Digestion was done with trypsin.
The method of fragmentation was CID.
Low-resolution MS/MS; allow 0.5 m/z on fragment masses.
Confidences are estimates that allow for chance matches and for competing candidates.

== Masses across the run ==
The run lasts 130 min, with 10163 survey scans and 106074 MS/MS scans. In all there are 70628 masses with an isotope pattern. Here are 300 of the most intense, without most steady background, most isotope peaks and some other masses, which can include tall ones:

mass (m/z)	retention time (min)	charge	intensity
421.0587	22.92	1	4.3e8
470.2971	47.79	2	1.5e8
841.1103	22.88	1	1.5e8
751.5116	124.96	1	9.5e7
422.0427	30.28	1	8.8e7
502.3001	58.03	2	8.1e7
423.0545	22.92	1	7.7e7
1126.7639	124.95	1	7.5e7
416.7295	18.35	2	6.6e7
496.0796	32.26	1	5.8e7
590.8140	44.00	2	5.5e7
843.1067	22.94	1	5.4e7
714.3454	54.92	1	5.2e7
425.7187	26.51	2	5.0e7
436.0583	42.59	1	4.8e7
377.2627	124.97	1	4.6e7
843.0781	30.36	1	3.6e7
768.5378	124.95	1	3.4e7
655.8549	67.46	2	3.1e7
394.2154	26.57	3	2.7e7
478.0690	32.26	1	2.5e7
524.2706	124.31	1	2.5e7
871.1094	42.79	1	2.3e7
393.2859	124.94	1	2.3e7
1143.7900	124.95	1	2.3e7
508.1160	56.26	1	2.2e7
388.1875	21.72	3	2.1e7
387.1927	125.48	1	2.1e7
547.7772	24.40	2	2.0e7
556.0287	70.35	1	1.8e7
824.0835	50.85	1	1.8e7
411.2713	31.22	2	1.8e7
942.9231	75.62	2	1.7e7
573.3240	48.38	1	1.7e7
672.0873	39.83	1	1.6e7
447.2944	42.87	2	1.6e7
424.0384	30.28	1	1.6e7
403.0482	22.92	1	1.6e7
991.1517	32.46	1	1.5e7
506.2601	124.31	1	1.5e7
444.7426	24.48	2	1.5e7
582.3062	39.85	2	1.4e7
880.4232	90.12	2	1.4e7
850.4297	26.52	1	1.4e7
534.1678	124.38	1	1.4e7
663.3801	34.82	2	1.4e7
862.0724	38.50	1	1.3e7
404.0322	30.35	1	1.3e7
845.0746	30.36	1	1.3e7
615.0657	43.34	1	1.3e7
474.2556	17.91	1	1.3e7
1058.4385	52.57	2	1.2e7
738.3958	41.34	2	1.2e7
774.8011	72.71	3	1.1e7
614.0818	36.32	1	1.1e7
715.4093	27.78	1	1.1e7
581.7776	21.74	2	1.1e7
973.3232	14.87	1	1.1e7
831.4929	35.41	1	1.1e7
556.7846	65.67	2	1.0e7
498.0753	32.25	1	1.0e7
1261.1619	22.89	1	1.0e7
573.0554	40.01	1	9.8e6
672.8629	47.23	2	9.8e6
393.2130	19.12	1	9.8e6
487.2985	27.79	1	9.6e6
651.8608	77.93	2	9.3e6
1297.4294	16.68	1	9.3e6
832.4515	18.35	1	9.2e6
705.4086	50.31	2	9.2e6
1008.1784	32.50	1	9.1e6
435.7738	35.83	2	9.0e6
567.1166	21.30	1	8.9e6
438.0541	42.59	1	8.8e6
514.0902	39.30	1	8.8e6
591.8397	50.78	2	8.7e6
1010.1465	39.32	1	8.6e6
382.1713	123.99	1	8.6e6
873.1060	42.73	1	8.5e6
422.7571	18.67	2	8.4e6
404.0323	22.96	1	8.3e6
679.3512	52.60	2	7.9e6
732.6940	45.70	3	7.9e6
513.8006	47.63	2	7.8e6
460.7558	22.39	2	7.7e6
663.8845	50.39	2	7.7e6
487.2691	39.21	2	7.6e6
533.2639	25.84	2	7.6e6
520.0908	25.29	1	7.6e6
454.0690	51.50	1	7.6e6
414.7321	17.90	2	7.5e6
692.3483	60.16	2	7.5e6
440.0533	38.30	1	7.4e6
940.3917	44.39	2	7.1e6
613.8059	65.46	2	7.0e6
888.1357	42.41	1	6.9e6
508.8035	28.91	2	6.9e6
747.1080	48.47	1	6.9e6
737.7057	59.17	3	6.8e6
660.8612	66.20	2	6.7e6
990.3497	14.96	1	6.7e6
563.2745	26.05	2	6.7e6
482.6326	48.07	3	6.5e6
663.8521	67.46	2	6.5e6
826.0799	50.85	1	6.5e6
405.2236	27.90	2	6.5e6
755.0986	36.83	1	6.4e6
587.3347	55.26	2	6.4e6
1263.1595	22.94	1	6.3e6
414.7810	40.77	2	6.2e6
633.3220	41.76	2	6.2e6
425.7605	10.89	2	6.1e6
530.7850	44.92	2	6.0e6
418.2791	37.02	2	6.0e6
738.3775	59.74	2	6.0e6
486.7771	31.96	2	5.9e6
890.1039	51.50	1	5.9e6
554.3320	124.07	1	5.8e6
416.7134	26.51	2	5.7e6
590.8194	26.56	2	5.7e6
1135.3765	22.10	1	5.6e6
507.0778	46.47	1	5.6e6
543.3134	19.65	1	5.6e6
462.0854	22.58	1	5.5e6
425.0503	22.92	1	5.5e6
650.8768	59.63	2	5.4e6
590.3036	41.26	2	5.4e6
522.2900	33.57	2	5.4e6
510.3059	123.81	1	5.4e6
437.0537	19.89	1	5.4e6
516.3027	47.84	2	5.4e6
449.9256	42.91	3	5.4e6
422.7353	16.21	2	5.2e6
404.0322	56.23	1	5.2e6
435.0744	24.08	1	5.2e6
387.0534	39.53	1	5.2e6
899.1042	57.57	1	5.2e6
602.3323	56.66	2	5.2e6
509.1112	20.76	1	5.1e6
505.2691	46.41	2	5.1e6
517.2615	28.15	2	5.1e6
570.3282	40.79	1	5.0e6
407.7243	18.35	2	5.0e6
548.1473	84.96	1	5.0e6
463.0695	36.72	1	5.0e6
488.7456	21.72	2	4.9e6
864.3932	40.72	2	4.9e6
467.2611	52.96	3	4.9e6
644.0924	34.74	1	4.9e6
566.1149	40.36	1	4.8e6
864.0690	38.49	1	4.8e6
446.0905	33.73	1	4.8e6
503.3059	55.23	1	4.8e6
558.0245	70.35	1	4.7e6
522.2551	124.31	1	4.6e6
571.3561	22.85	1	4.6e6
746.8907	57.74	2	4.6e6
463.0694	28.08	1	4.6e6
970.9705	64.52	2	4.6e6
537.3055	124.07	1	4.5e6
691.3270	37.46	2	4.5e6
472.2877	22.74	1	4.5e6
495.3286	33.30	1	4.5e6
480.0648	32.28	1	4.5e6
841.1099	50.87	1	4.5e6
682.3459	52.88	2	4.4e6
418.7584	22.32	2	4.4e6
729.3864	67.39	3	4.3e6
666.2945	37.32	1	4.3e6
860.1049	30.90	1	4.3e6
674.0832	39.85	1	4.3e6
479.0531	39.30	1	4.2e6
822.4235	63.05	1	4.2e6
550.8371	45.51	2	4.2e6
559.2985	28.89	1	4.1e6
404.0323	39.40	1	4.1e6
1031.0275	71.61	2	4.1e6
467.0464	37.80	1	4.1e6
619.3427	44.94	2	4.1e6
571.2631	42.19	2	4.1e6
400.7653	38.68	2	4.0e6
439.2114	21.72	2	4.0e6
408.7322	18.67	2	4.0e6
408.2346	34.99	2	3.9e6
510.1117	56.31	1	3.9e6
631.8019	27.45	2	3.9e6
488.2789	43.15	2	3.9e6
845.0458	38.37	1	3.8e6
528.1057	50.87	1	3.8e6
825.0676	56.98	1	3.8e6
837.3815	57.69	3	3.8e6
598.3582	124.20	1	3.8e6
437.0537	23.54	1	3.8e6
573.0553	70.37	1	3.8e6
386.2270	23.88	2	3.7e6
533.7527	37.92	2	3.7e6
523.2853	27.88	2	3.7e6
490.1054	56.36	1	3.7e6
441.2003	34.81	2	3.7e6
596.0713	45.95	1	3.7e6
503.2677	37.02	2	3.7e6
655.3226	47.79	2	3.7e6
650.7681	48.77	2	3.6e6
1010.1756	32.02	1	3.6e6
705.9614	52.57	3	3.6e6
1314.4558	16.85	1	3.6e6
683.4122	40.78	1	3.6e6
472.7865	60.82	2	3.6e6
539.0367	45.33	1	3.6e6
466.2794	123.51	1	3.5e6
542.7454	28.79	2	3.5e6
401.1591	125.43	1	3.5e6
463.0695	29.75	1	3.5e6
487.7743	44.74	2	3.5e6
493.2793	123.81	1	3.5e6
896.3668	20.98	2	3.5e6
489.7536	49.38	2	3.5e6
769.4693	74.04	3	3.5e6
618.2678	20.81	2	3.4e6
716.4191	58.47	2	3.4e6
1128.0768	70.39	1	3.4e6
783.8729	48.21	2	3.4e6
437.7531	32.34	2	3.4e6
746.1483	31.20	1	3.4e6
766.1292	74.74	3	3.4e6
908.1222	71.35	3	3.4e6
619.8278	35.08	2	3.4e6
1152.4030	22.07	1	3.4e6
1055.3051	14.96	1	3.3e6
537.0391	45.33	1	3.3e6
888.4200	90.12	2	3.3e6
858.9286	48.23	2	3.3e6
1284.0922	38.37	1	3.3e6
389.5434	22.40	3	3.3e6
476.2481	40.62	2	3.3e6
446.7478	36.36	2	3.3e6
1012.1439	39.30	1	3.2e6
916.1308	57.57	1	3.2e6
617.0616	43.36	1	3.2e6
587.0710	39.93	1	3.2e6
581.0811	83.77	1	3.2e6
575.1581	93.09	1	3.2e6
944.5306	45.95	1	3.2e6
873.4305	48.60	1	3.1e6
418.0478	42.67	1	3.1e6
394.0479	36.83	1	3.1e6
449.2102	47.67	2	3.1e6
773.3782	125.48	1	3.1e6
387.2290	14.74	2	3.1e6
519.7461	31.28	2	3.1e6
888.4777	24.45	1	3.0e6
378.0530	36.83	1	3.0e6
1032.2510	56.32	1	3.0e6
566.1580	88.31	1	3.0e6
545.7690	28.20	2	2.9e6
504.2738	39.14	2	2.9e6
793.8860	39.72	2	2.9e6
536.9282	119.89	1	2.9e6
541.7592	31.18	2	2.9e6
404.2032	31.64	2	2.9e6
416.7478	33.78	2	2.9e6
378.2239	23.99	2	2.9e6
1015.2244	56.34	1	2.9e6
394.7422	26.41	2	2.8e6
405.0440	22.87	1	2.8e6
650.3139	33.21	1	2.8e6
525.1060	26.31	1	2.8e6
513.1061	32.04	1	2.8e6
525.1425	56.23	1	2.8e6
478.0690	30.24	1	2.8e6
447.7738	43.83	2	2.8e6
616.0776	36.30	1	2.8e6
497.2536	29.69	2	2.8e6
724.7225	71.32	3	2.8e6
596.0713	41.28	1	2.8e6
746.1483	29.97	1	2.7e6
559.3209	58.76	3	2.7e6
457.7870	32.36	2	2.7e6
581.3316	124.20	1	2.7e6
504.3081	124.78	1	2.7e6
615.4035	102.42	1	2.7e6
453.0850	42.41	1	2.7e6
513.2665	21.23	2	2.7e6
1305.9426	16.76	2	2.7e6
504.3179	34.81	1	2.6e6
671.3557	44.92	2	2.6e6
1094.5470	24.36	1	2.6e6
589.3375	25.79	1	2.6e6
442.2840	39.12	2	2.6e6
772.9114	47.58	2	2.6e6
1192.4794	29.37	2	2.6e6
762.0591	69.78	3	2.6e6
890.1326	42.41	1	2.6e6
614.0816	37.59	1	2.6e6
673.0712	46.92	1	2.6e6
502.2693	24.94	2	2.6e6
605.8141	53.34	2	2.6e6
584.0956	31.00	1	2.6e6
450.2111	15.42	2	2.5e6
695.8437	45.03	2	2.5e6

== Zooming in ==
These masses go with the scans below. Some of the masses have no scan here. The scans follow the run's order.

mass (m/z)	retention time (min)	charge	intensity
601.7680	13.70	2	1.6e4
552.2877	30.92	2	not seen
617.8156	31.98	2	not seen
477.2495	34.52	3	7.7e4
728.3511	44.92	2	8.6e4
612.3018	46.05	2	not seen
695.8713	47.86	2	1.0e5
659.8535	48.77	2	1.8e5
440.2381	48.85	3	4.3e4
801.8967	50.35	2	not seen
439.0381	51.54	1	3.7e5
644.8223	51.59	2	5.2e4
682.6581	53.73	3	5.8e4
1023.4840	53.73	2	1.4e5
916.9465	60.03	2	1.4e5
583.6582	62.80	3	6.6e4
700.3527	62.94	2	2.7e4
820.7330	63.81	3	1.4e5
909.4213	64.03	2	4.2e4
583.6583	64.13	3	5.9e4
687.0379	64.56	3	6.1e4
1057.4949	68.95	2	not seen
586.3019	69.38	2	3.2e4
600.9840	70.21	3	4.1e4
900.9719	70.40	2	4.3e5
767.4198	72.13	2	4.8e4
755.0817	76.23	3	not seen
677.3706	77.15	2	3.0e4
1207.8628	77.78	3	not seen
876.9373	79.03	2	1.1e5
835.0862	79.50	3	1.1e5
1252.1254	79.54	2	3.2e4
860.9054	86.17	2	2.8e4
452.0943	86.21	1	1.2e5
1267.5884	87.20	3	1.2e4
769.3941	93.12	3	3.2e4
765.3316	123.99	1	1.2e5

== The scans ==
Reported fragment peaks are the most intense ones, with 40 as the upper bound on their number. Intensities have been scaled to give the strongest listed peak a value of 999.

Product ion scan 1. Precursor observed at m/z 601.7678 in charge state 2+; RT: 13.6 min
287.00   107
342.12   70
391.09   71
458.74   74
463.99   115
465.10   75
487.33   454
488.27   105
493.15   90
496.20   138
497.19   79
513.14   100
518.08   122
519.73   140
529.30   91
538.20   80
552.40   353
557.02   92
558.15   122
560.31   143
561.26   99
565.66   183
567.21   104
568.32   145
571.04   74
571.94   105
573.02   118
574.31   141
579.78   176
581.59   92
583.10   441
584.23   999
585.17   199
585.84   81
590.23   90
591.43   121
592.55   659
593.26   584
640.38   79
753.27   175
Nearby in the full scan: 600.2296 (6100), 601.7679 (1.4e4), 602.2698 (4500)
Peptide: NDGYNAANAHR
Posterior probability: 0.80
Lower-ranked matches: other [0.20]
Fragment assignments:
287.00 → b3
458.74 → y8 2+
487.33 → y9 2+
568.32 → y5
592.55 → parent-H2O 2+
753.27 → y7

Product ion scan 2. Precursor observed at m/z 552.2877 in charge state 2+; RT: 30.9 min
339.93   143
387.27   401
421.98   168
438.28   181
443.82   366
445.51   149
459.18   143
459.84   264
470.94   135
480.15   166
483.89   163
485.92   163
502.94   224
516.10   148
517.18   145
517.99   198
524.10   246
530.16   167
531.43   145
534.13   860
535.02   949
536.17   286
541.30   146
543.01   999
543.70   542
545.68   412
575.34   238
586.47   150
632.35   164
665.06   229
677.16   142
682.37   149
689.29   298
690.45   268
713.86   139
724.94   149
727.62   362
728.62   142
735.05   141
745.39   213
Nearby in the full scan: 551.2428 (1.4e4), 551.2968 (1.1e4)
Peptide: VSQVDLETGR
Posterior probability: 0.90
Lower-ranked matches: none close
Fragment assignments:
502.94 → y9 2+
543.01 → parent-H2O 2+
575.34 → y5

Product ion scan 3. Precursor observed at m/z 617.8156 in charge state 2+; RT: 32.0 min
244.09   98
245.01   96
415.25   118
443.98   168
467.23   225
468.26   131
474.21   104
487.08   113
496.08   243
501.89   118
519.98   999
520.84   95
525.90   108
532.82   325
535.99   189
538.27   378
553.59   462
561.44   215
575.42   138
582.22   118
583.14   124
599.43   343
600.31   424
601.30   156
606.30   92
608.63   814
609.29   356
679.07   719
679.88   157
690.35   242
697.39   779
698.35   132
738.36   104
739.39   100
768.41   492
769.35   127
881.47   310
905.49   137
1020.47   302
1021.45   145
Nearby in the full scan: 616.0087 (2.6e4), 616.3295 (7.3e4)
Peptide: LTDSQDTSVLR
Posterior probability: 0.99
Lower-ranked matches: none close
Fragment assignments:
474.21 → y4
501.89 → y9-H2O 2+
561.44 → y10 2+
575.42 → y5
608.63 → parent-H2O 2+
690.35 → y6
905.49 → y8
1020.47 → y9
1021.45 → y9 M+1

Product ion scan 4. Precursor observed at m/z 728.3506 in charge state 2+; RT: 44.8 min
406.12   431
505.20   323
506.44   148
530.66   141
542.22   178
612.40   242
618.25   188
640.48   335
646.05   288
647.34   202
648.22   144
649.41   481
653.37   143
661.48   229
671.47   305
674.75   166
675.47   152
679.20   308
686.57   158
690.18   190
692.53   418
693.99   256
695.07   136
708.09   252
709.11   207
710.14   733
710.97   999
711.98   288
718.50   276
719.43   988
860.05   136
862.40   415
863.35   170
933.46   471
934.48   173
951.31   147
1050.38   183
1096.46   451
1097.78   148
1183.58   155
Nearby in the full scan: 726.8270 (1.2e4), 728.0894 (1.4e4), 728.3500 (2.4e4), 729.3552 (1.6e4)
Peptide: ASGGSYADELVSTAK
Posterior probability: 0.99
Lower-ranked matches: none close
Fragment assignments:
406.12 → y4
505.20 → y5
618.25 → y6
649.41 → y13 2+
719.43 → parent-H2O 2+
862.40 → y8
863.35 → y8 M+1
933.46 → y9
934.48 → y9 M+1
951.31 → b10
1050.38 → b11
1096.46 → y10
1183.58 → y11

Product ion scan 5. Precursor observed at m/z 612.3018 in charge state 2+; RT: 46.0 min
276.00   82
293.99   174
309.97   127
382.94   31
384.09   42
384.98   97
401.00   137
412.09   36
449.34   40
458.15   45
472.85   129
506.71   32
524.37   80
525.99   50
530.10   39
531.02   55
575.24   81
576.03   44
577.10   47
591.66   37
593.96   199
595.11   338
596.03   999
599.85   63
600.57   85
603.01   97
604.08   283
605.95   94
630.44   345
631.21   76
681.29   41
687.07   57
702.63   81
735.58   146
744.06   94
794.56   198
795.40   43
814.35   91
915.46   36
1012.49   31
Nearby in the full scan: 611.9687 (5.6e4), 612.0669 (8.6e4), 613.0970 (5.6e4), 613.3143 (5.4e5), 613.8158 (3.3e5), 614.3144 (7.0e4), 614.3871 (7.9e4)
Peptide: RDRDSNPAHR
Posterior probability: 0.45
Lower-ranked matches: other [0.55]
Fragment assignments:
293.99 → y2-H2O
382.94 → y3
525.99 → b4-NH3
577.10 → y5-NH3
593.96 → y5
603.01 → parent-H2O 2+
604.08 → parent-NH3 2+
681.29 → y6
744.06 → b6

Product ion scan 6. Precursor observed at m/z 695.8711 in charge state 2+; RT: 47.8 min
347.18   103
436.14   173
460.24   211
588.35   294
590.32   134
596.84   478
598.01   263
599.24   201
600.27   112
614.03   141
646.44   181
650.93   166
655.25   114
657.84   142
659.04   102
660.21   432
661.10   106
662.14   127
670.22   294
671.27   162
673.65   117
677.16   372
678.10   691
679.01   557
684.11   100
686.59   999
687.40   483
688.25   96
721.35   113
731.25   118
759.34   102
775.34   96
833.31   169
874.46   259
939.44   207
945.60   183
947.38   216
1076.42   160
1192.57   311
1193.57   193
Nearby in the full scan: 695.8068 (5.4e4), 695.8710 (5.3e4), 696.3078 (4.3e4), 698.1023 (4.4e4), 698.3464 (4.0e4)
Peptide: VVSC[Carbamidomethyl]ADVTVLATR
Posterior probability: 0.99
Lower-ranked matches: none close
Fragment assignments:
347.18 → y3
460.24 → y4
596.84 → y11 2+
646.44 → y12 2+
660.21 → y6
661.10 → y6 M+1
686.59 → parent-H2O 2+
731.25 → b7
759.34 → y7
874.46 → y8
945.60 → y9
1192.57 → y11
1193.57 → y11 M+1

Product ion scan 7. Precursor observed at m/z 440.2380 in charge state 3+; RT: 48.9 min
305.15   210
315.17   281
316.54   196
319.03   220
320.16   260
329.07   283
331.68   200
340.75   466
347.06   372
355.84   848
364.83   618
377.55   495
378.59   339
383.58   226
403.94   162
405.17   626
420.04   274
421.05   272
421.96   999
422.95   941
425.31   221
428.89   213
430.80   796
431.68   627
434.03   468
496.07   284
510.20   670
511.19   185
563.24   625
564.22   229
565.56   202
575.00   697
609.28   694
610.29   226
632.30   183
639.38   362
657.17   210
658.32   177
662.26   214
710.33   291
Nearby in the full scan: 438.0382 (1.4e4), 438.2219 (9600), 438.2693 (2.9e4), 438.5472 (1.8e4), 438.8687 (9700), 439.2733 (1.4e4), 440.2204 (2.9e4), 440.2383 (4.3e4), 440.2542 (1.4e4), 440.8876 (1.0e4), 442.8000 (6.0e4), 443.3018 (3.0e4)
Peptide: VAPEVIAEYTAR
Posterior probability: 0.99
Lower-ranked matches: none close
Fragment assignments:
305.15 → b6 2+
320.16 → y5 2+
329.07 → y3-H2O
340.75 → b7 2+
347.06 → y3
355.84 → y6 2+
405.17 → b8 2+
496.07 → b5
510.20 → y4
511.19 → y4 M+1
575.00 → y10 2+
609.28 → b6
639.38 → y5
710.33 → y6

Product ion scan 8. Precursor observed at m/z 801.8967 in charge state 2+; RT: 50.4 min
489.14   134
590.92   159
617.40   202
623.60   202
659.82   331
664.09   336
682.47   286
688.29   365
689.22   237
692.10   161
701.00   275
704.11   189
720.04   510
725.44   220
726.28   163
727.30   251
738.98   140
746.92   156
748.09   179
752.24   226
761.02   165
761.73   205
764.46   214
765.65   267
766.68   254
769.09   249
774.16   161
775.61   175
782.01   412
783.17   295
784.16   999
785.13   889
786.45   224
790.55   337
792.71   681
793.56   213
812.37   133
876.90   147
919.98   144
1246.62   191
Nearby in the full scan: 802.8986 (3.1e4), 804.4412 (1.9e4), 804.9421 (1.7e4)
Peptide: TTGGGQNWLAQDLNK
Posterior probability: 0.90
Lower-ranked matches: none close
Fragment assignments:
489.14 → y4
617.40 → y5
688.29 → y6
701.00 → y13 2+
792.71 → parent-H2O 2+

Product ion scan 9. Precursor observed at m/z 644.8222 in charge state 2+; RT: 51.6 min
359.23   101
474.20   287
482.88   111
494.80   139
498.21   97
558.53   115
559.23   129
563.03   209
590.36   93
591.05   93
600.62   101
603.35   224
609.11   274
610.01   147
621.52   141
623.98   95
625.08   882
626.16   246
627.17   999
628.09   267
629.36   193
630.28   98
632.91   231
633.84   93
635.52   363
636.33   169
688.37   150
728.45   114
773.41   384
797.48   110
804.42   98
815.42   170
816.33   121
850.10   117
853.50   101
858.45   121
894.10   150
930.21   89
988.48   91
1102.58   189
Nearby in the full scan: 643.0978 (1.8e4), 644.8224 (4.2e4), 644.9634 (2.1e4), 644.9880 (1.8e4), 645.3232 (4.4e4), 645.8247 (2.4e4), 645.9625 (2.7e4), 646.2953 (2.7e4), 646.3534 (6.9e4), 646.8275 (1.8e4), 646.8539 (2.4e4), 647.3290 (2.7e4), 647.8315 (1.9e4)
Peptide: SVDDVEGIDALR
Posterior probability: 0.90
Lower-ranked matches: none close
Fragment assignments:
359.23 → y3
474.20 → y4
498.21 → b5-H2O
635.52 → parent-H2O 2+
773.41 → y7
797.48 → b8-H2O
815.42 → b8
1102.58 → y10

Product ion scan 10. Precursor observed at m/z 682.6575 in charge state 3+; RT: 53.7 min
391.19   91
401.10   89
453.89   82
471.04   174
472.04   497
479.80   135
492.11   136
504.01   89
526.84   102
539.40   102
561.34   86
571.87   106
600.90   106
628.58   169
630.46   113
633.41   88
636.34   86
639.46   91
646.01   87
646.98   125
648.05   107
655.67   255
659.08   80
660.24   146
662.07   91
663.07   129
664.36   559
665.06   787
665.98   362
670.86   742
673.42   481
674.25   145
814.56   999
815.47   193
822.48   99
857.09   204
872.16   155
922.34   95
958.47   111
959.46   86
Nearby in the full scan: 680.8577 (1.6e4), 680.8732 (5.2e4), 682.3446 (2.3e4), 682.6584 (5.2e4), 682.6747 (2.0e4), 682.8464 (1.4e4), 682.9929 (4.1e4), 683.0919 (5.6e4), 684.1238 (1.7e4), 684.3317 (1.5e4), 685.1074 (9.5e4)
Peptide: [Acetyl]-SSSDPSLATEAPQAAVTSER
Posterior probability: 0.90
Lower-ranked matches: none close
Fragment assignments:
391.19 → y3
401.10 → b4-H2O
479.80 → y9 2+
492.11 → y4
630.46 → y12 2+
814.56 → y16 2+
872.16 → y17 2+ or b18 2+
958.47 → y9
959.46 → y9 M+1

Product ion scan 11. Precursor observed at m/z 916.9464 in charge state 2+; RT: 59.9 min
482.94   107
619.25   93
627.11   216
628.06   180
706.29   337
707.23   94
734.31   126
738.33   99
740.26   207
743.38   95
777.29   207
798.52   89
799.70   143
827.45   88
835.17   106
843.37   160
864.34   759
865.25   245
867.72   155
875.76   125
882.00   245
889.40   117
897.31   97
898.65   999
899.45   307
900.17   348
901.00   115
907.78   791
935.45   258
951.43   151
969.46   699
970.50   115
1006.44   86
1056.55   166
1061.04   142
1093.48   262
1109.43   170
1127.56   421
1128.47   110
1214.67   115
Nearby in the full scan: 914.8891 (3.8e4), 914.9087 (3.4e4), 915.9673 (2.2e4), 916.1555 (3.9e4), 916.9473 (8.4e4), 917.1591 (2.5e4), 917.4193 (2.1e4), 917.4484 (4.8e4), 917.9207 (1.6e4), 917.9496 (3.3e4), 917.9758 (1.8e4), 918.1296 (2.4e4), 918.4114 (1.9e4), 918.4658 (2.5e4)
Peptide: LQQQELSAASASAEALSE
Posterior probability: 0.90
Lower-ranked matches: none close
Fragment assignments:
619.25 → y6
706.29 → y7
707.23 → y7 M+1
740.26 → b6
777.29 → y8
827.45 → b7
864.34 → y9
865.25 → y9 M+1
907.78 → parent-H2O 2+
935.45 → y10
951.43 → b9-H2O
969.46 → b9
970.50 → b9 M+1
1006.44 → y11
1056.55 → b10
1093.48 → y12
1109.43 → b11-H2O
1127.56 → b11
1128.47 → b11 M+1
1214.67 → b12

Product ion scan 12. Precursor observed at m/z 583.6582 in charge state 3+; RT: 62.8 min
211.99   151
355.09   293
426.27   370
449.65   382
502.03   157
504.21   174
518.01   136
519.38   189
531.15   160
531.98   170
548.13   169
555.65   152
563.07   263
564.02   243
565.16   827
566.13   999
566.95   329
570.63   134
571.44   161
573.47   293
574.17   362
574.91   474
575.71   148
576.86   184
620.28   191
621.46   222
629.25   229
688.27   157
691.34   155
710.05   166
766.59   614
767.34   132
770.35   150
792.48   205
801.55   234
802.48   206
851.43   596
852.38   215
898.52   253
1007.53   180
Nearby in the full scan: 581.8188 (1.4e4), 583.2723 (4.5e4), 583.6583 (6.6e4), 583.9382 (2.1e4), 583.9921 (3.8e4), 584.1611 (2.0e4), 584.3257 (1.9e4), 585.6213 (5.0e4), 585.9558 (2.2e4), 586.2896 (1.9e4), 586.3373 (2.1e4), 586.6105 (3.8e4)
Peptide: KLQQMLGVYDEILAK
Posterior probability: 0.50
Lower-ranked matches: KLQQMIGVYDEILAK [0.50]
Fragment assignments for the leading candidate:
426.27 → y7 2+ or y4-H2O
449.65 → b8 2+
504.21 → y9 2+
531.15 → b9 2+
573.47 → y5
629.25 → b5
688.27 → y6
710.05 → b12 2+
766.59 → b13 2+
851.43 → y7
852.38 → y7 M+1
898.52 → b8
1007.53 → y9

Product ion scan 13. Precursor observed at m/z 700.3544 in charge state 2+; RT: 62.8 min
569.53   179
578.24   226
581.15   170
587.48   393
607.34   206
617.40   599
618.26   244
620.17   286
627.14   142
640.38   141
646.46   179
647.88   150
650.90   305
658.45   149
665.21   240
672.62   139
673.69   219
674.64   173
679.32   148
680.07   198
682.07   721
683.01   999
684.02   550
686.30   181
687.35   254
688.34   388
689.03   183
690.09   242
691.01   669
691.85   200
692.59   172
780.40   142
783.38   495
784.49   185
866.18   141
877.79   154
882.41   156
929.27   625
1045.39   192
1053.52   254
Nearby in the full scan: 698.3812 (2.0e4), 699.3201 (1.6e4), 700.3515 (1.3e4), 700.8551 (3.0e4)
Peptide: LLQYVYWSN[Deamidated]GR
Posterior probability: 0.95
Lower-ranked matches: none close
Fragment assignments:
587.48 → y9 2+
617.40 → b5
618.26 → b5 M+1
620.17 → y5
691.01 → parent-H2O 2+
780.40 → b6
783.38 → y6
784.49 → y6 M+1
882.41 → y7
1045.39 → y8
1053.52 → b8

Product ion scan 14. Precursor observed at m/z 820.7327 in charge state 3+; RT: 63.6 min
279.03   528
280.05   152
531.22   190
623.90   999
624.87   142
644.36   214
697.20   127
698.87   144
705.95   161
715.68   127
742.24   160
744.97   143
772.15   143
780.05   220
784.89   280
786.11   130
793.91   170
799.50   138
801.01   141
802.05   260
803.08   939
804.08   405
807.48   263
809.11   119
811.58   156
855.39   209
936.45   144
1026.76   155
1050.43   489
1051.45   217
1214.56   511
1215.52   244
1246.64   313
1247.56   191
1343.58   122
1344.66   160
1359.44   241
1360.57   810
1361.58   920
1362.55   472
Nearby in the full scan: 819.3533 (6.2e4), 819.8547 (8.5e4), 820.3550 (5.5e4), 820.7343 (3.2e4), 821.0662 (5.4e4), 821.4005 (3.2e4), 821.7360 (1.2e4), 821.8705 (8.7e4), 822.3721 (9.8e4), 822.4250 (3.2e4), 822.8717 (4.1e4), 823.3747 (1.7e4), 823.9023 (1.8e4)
Peptide: FKDGYMISSGQPVNEYIDAAVR
Posterior probability: 0.90
Lower-ranked matches: none close
Fragment assignments:
531.22 → y5
623.90 → y11 2+
644.36 → y6
705.95 → b13 2+
742.24 → b6
803.08 → y15 2+
807.48 → y7
855.39 → b7
936.45 → y8
1050.43 → y9
1051.45 → y9 M+1
1214.56 → b11
1215.52 → b11 M+1
1246.64 → y11
1247.56 → y11 M+1

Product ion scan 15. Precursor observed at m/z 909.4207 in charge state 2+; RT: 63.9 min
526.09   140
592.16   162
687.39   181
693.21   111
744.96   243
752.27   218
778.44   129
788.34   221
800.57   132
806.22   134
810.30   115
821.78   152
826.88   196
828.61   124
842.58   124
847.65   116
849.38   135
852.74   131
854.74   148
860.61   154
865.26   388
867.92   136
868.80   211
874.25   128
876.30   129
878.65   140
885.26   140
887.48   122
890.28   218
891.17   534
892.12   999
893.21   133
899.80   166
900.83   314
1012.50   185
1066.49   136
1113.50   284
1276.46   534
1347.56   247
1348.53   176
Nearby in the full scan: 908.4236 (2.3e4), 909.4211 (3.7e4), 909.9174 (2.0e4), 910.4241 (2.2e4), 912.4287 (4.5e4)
Peptide: AGATGLAYTFLC[Carbamidomethyl]DQDSK
Posterior probability: 0.99
Lower-ranked matches: none close
Fragment assignments:
592.16 → y5
687.39 → b8-H2O
752.27 → y6
788.34 → b9-H2O
806.22 → b9
865.26 → y7
900.83 → parent-H2O 2+
1012.50 → y8
1066.49 → b11
1113.50 → y9
1276.46 → y10
1347.56 → y11
1348.53 → y11 M+1

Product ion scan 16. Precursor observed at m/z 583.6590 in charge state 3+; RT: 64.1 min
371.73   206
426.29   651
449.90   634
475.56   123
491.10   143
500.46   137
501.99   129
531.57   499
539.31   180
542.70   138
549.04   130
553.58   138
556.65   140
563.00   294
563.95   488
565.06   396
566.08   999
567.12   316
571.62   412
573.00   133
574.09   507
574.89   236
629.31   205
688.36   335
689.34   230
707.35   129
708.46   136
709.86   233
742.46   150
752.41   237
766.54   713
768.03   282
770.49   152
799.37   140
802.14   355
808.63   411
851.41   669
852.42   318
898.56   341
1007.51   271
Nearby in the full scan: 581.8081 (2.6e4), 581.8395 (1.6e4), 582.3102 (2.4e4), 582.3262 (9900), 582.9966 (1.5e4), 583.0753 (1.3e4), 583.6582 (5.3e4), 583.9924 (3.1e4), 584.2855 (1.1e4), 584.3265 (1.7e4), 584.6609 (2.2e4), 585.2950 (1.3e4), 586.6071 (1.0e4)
Peptide: KLQQMLGVYDEILAK
Posterior probability: 0.50
Lower-ranked matches: KLQQMIGVYDEILAK [0.50]
Fragment assignments for the leading candidate:
371.73 → b6 2+
426.29 → y7 2+ or y4-H2O
449.90 → b8 2+
531.57 → b9 2+
629.31 → b5
688.36 → y6
709.86 → b12 2+
742.46 → b6
766.54 → b13 2+
799.37 → b7
802.14 → b14 2+
851.41 → y7
852.42 → y7 M+1
898.56 → b8
1007.51 → y9

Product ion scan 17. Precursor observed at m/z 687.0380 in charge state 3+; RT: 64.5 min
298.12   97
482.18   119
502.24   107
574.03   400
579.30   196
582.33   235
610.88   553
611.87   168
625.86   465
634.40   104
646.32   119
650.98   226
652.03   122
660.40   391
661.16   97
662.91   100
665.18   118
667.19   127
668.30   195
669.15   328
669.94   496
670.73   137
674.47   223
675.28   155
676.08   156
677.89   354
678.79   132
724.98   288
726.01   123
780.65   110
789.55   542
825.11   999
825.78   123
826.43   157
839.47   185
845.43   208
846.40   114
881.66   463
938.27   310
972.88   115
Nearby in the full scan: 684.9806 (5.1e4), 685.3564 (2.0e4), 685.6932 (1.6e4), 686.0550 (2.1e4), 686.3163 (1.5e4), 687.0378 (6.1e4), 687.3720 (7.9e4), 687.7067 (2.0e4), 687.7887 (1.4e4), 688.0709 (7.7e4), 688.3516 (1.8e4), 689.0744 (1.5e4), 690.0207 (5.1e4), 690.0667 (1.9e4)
Peptide: LALIAEEVGC[Carbamidomethyl]PDVIPAVHR
Posterior probability: 0.99
Lower-ranked matches: none close
Fragment assignments:
298.12 → b3
482.18 → y4 or b5
502.24 → y9 2+
579.30 → y5
582.33 → y10 2+
610.88 → y11 2+
625.86 → y17 3+ or b12-H2O 2+
660.40 → y12 2+
674.47 → y6-H2O
724.98 → y13 2+
789.55 → y14 2+ or b15 2+
825.11 → y15 2+ or b16 2+
839.47 → b8
881.66 → y16 2+
938.27 → y17 2+

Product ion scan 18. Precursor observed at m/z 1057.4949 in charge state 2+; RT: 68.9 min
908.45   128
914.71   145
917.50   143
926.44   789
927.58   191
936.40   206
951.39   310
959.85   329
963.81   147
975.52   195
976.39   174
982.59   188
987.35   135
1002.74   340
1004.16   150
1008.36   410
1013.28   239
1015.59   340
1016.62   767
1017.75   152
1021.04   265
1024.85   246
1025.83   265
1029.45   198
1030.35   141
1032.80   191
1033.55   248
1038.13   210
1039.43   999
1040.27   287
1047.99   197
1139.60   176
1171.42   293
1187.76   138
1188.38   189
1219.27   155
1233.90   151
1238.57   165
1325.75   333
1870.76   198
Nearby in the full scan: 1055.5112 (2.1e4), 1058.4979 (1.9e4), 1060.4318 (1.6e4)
Peptide: ETDDADAAWNVPLQAC[Carbamidomethyl]IPK
Posterior probability: 0.90
Lower-ranked matches: none close
Fragment assignments:
908.45 → y8-H2O
926.44 → y8
927.58 → y8 M+1
975.52 → b9
1139.60 → y10
1171.42 → b11-NH3
1188.38 → b11
1325.75 → y11
1870.76 → b17

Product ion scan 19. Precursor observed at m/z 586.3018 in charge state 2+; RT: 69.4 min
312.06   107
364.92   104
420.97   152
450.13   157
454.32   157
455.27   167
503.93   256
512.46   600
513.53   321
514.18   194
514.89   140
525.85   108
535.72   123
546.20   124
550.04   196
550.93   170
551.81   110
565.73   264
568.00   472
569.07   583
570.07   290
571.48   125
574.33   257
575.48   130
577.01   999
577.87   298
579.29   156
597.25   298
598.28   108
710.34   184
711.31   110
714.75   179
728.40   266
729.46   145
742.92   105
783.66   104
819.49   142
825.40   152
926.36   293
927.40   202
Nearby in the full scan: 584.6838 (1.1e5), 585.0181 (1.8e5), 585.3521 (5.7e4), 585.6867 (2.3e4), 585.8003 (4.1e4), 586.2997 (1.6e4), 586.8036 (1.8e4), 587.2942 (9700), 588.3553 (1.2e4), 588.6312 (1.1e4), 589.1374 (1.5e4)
Peptide: FPTDIFFQR as its M+1 isotope
Posterior probability: 0.99
Lower-ranked matches: none close
Fragment assignments:
450.13 → y3
512.46 → y8 2+
546.20 → a5
574.33 → b5
575.48 → b5 M+1
577.01 → parent-H2O 2+
597.25 → y4
598.28 → y4 M+1
710.34 → y5
711.31 → y5 M+1
825.40 → y6
926.36 → y7
927.40 → y7 M+1

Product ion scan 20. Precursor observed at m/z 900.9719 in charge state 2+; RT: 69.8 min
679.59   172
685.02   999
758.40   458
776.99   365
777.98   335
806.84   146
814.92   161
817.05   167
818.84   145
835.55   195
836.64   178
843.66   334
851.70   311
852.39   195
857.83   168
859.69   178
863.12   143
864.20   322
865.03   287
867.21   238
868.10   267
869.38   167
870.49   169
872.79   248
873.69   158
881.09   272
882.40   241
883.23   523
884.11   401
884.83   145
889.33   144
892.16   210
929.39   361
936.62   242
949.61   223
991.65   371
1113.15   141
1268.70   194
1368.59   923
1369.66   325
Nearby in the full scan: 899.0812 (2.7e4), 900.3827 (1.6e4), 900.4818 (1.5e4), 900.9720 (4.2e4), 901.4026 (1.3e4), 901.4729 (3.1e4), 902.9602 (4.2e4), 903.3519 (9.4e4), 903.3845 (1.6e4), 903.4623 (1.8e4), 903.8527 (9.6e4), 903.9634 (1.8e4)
Peptide: ATLFPGDGIGPEIAESVK
Posterior probability: 0.90
Lower-ranked matches: none close
Fragment assignments:
685.02 → y14 2+
758.40 → y15 2+
814.92 → y16 2+
892.16 → parent-H2O 2+
929.39 → y9
1268.70 → b13
1368.59 → y14
1369.66 → y14 M+1

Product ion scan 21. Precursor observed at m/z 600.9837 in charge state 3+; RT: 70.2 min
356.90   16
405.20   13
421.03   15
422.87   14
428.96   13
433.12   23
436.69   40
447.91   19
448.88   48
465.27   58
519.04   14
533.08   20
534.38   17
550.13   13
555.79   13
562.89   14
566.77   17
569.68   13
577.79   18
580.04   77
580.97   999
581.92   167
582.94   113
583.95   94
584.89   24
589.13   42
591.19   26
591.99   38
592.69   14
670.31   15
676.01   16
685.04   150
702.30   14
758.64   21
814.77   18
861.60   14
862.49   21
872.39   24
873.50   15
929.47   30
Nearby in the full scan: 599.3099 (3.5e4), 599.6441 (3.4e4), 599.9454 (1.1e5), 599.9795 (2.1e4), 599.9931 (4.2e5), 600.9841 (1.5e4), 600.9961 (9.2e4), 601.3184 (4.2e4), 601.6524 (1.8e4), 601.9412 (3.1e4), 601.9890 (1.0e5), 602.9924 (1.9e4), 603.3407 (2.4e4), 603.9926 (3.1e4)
Peptide: ATLFPGDGIGPEIAESVK
Posterior probability: 0.90
Lower-ranked matches: none close
Fragment assignments:
433.12 → b4
685.04 → y14 2+

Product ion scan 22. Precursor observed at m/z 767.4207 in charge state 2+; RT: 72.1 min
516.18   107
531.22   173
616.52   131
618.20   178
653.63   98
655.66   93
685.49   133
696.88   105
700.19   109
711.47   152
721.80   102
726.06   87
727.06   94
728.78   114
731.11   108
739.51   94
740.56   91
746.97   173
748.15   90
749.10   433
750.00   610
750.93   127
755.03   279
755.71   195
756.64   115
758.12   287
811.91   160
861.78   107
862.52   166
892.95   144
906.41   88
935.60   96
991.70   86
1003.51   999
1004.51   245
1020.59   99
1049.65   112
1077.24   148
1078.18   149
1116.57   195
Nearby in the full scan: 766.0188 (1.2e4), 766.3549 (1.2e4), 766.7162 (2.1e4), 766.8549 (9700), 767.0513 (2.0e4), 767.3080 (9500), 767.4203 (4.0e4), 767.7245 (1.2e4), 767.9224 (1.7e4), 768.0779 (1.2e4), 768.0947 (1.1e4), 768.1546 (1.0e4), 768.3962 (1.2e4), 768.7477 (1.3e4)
Peptide: LSGC[Carbamidomethyl]LPYELGLLAK
Posterior probability: 0.60
Lower-ranked matches: other [0.40]
Fragment assignments:
531.22 → b5
906.41 → y8
1003.51 → y9
1004.51 → y9 M+1
1116.57 → y10

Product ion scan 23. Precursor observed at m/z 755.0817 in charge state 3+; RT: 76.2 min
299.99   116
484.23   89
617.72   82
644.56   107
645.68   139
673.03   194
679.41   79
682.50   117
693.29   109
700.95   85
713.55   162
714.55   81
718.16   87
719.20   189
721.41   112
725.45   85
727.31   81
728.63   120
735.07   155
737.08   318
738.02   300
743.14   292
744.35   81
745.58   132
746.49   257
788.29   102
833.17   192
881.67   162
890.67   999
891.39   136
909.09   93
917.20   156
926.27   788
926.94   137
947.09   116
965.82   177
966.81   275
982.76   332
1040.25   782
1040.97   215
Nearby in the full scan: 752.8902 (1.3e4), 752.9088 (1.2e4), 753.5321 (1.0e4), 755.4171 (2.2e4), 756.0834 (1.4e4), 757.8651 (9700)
Peptide: LADLADTQFIATTFRPEILK
Posterior probability: 0.90
Lower-ranked matches: none close
Fragment assignments:
484.23 → b5
833.17 → y14 2+ or b15 2+
881.67 → b16 2+ or y15-H2O 2+
890.67 → y15 2+
926.27 → y16 2+
982.76 → y17 2+
1040.25 → y18 2+

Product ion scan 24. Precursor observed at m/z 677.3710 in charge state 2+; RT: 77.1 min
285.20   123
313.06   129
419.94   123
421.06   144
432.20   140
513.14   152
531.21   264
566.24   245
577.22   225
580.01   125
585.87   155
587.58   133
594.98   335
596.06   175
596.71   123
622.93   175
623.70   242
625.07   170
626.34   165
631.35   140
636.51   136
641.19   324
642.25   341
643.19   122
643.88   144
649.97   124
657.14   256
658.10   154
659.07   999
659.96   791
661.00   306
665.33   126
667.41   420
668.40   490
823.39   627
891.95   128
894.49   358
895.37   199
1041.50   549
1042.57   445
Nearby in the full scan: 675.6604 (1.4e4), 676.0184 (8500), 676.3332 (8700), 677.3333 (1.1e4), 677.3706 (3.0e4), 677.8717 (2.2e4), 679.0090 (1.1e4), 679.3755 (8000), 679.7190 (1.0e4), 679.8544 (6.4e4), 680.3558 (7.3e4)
Peptide: AAGIFAGSIFLMR
Posterior probability: 0.90
Lower-ranked matches: none close
Fragment assignments:
285.20 → a4
313.06 → b4
432.20 → a5
513.14 → b6-H2O
531.21 → b6
566.24 → y4
642.25 → y12 2+
668.40 → parent-H2O 2+
823.39 → y7
894.49 → y8
895.37 → y8 M+1
1041.50 → y9
1042.57 → y9 M+1

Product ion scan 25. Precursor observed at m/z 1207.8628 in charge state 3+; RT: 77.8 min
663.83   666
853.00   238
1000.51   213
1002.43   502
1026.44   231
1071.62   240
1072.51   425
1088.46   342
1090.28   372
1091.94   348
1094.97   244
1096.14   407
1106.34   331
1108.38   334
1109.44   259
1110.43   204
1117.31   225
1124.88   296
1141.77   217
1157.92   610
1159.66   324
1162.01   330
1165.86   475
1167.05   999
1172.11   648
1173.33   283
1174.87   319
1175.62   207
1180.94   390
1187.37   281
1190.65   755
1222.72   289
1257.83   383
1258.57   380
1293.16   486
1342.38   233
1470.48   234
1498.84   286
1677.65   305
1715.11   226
Peptide: GGAGGMSAFDALAAAEDQDQGEDEPPASAAASELEAGR as its M+2 isotope
Posterior probability: 0.40
Lower-ranked matches: other [0.60]
Fragment assignments:
663.83 → y14 2+
1000.51 → y20 2+
1088.46 → b13-H2O
1106.34 → b13
1257.83 → y25 2+
1293.16 → y26 2+

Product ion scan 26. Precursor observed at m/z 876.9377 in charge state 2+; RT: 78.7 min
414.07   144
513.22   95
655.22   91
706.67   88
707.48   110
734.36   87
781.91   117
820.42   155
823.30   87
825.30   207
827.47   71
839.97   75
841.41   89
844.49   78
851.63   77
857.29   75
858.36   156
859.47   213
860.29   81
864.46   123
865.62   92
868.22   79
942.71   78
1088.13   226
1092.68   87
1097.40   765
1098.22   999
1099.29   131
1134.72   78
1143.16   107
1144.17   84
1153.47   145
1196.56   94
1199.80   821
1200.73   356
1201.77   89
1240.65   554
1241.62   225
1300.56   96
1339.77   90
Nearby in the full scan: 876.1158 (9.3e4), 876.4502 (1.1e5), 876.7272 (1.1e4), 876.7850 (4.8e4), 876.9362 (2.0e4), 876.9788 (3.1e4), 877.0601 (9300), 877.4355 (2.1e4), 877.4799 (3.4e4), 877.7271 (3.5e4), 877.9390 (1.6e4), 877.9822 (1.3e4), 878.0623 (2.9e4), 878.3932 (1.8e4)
Peptide: LPEIFTNLGLDYDDK
Posterior probability: 0.90
Lower-ranked matches: none close
Fragment assignments:
655.22 → y5
707.48 → y12 2+
820.42 → y14 2+
825.30 → y7
1153.47 → y10
1196.56 → b11-NH3
1300.56 → y11

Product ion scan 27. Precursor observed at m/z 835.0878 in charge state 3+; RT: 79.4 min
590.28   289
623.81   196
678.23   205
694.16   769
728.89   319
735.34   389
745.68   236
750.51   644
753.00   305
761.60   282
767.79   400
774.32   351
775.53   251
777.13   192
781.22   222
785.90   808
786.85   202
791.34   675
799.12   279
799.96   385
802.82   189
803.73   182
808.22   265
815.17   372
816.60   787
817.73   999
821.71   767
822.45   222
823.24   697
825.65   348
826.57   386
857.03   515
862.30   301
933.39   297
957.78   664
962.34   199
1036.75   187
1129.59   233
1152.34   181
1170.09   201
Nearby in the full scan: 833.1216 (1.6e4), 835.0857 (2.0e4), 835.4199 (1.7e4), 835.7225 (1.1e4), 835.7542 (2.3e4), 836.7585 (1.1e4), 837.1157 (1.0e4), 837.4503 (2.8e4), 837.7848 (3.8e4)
Peptide: ALYGGTGNYASALFLAAANSNSLEK
Posterior probability: 0.60
Lower-ranked matches: other [0.40]
Fragment assignments:
590.28 → y5
623.81 → y12-H2O 2+
694.16 → b14 2+
750.51 → b15 2+
777.13 → b16-H2O 2+
785.90 → b16 2+
791.34 → y7
821.71 → b17 2+
857.03 → b18 2+
862.30 → y8
933.39 → y9
957.78 → b20 2+
1170.09 → b24-H2O 2+

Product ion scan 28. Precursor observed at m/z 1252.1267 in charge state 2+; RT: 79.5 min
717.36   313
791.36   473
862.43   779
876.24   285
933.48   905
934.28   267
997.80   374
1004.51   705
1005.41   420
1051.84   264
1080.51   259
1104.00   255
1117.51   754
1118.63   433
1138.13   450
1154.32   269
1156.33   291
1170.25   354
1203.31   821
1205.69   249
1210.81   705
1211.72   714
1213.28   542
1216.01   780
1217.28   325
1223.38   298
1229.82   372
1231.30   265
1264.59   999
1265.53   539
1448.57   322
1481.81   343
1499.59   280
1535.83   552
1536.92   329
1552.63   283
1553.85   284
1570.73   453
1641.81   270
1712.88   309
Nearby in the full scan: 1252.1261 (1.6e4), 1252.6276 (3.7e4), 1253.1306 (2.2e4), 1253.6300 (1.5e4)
Peptide: ALYGGTGNYASALFLAAANSNSLEK
Posterior probability: 0.90
Lower-ranked matches: none close
Fragment assignments:
717.36 → b8-NH3
791.36 → y7
862.43 → y8
933.48 → y9
934.28 → y9 M+1
1004.51 → y10
1005.41 → y10 M+1
1117.51 → y11
1118.63 → y11 M+1
1264.59 → y12
1265.53 → y12 M+1
1448.57 → y14
1499.59 → b15
1535.83 → y15
1536.92 → y15 M+1
1552.63 → b16-H2O
1570.73 → b16
1641.81 → b17
1712.88 → b18

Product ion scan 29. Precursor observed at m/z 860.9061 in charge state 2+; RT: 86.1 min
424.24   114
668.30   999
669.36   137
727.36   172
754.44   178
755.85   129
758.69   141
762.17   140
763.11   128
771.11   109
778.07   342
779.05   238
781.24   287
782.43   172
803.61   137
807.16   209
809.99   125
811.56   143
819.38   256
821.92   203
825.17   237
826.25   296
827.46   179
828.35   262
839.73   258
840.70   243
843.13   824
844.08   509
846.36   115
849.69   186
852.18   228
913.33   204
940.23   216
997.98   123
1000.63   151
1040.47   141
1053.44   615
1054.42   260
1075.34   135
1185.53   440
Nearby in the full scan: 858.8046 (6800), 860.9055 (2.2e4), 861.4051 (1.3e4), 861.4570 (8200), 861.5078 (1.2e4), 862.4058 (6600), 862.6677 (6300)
Peptide: C[Carbamidomethyl]FDIFDAAIPFGGYK
Posterior probability: 0.80
Lower-ranked matches: other [0.20]
Fragment assignments:
424.24 → y4
668.30 → y6
669.36 → y6 M+1
781.24 → y7
782.43 → y7 M+1
940.23 → b8
1053.44 → b9
1054.42 → b9 M+1
1185.53 → y11

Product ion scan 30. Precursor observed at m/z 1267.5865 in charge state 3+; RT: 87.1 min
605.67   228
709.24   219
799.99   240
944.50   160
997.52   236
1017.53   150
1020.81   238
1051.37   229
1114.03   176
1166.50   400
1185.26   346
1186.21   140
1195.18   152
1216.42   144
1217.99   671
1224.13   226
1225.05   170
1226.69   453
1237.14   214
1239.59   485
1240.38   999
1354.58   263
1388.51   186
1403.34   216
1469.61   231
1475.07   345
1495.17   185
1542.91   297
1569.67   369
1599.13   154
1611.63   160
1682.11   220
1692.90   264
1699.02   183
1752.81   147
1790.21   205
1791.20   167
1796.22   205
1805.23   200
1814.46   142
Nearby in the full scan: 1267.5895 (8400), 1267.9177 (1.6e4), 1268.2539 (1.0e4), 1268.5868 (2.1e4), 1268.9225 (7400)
Peptide: AGAPVDQTIATLAAHLEQGDC[Carbamidomethyl]IVDGGNEWYENTER
Posterior probability: 0.90
Lower-ranked matches: none close
Fragment assignments:
709.24 → b15 2+
997.52 → y7
1166.50 → b23 2+
1224.13 → b24 2+
1240.38 → y9
1354.58 → y11
1388.51 → y24 2+
1469.61 → y12
1475.07 → y26 2+
1699.02 → b32 2+
1752.81 → y31 2+

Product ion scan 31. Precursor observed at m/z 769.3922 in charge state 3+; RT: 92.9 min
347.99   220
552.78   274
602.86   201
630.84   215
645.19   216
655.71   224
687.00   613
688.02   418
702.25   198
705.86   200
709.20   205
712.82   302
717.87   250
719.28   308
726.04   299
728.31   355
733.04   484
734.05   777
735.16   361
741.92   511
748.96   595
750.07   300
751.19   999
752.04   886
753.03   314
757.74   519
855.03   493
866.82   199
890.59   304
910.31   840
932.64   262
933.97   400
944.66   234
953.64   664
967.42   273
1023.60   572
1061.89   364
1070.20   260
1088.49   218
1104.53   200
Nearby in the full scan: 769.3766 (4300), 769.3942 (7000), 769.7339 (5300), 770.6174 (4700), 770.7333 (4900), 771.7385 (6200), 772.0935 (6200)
Peptide: AIAAISAGNDDFIGTMIAEAINK
Posterior probability: 0.90
Lower-ranked matches: none close
Fragment assignments:
645.19 → y6
709.20 → b15 2+
855.03 → y16 2+
866.82 → b18 2+
890.59 → y17 2+
933.97 → y18 2+
967.42 → b20 2+
1023.60 → b21 2+
1061.89 → y21 2+

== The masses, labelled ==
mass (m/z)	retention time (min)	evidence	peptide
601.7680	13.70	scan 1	NDGYNAANAHR (uncertain)
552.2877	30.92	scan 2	VSQVDLETGR
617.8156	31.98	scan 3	LTDSQDTSVLR
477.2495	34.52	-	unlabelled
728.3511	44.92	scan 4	ASGGSYADELVSTAK
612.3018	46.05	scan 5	RDRDSNPAHR (only a guess)
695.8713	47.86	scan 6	VVSC[Carbamidomethyl]ADVTVLATR
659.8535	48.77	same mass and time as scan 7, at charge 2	VAPEVIAEYTAR
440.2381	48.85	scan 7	VAPEVIAEYTAR
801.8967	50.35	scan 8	TTGGGQNWLAQDLNK
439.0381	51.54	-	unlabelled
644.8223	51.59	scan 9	SVDDVEGIDALR
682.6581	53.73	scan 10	[Acetyl]-SSSDPSLATEAPQAAVTSER
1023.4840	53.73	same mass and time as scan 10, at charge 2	[Acetyl]-SSSDPSLATEAPQAAVTSER
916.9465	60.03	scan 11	LQQQELSAASASAEALSE
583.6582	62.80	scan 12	KLQQMLGVYDEILAK (I or L uncertain)
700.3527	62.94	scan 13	LLQYVYWSN[Deamidated]GR
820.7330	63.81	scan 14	FKDGYMISSGQPVNEYIDAAVR
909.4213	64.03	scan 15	AGATGLAYTFLC[Carbamidomethyl]DQDSK
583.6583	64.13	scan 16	KLQQMLGVYDEILAK (I or L uncertain)
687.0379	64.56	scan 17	LALIAEEVGC[Carbamidomethyl]PDVIPAVHR
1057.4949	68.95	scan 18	ETDDADAAWNVPLQAC[Carbamidomethyl]IPK
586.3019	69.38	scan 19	FPTDIFFQR as its M+1 isotope
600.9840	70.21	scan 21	ATLFPGDGIGPEIAESVK
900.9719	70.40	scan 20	ATLFPGDGIGPEIAESVK
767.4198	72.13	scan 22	LSGC[Carbamidomethyl]LPYELGLLAK (uncertain)
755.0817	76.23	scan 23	LADLADTQFIATTFRPEILK
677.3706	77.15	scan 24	AAGIFAGSIFLMR
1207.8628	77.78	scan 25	GGAGGMSAFDALAAAEDQDQGEDEPPASAAASELEAGR as its M+2 isotope (only a guess)
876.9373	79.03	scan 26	LPEIFTNLGLDYDDK
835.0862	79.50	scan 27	ALYGGTGNYASALFLAAANSNSLEK (uncertain)
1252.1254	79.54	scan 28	ALYGGTGNYASALFLAAANSNSLEK
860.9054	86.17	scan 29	C[Carbamidomethyl]FDIFDAAIPFGGYK (uncertain)
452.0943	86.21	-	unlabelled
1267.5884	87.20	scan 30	AGAPVDQTIATLAAHLEQGDC[Carbamidomethyl]IVDGGNEWYENTER
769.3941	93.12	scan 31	AIAAISAGNDDFIGTMIAEAINK
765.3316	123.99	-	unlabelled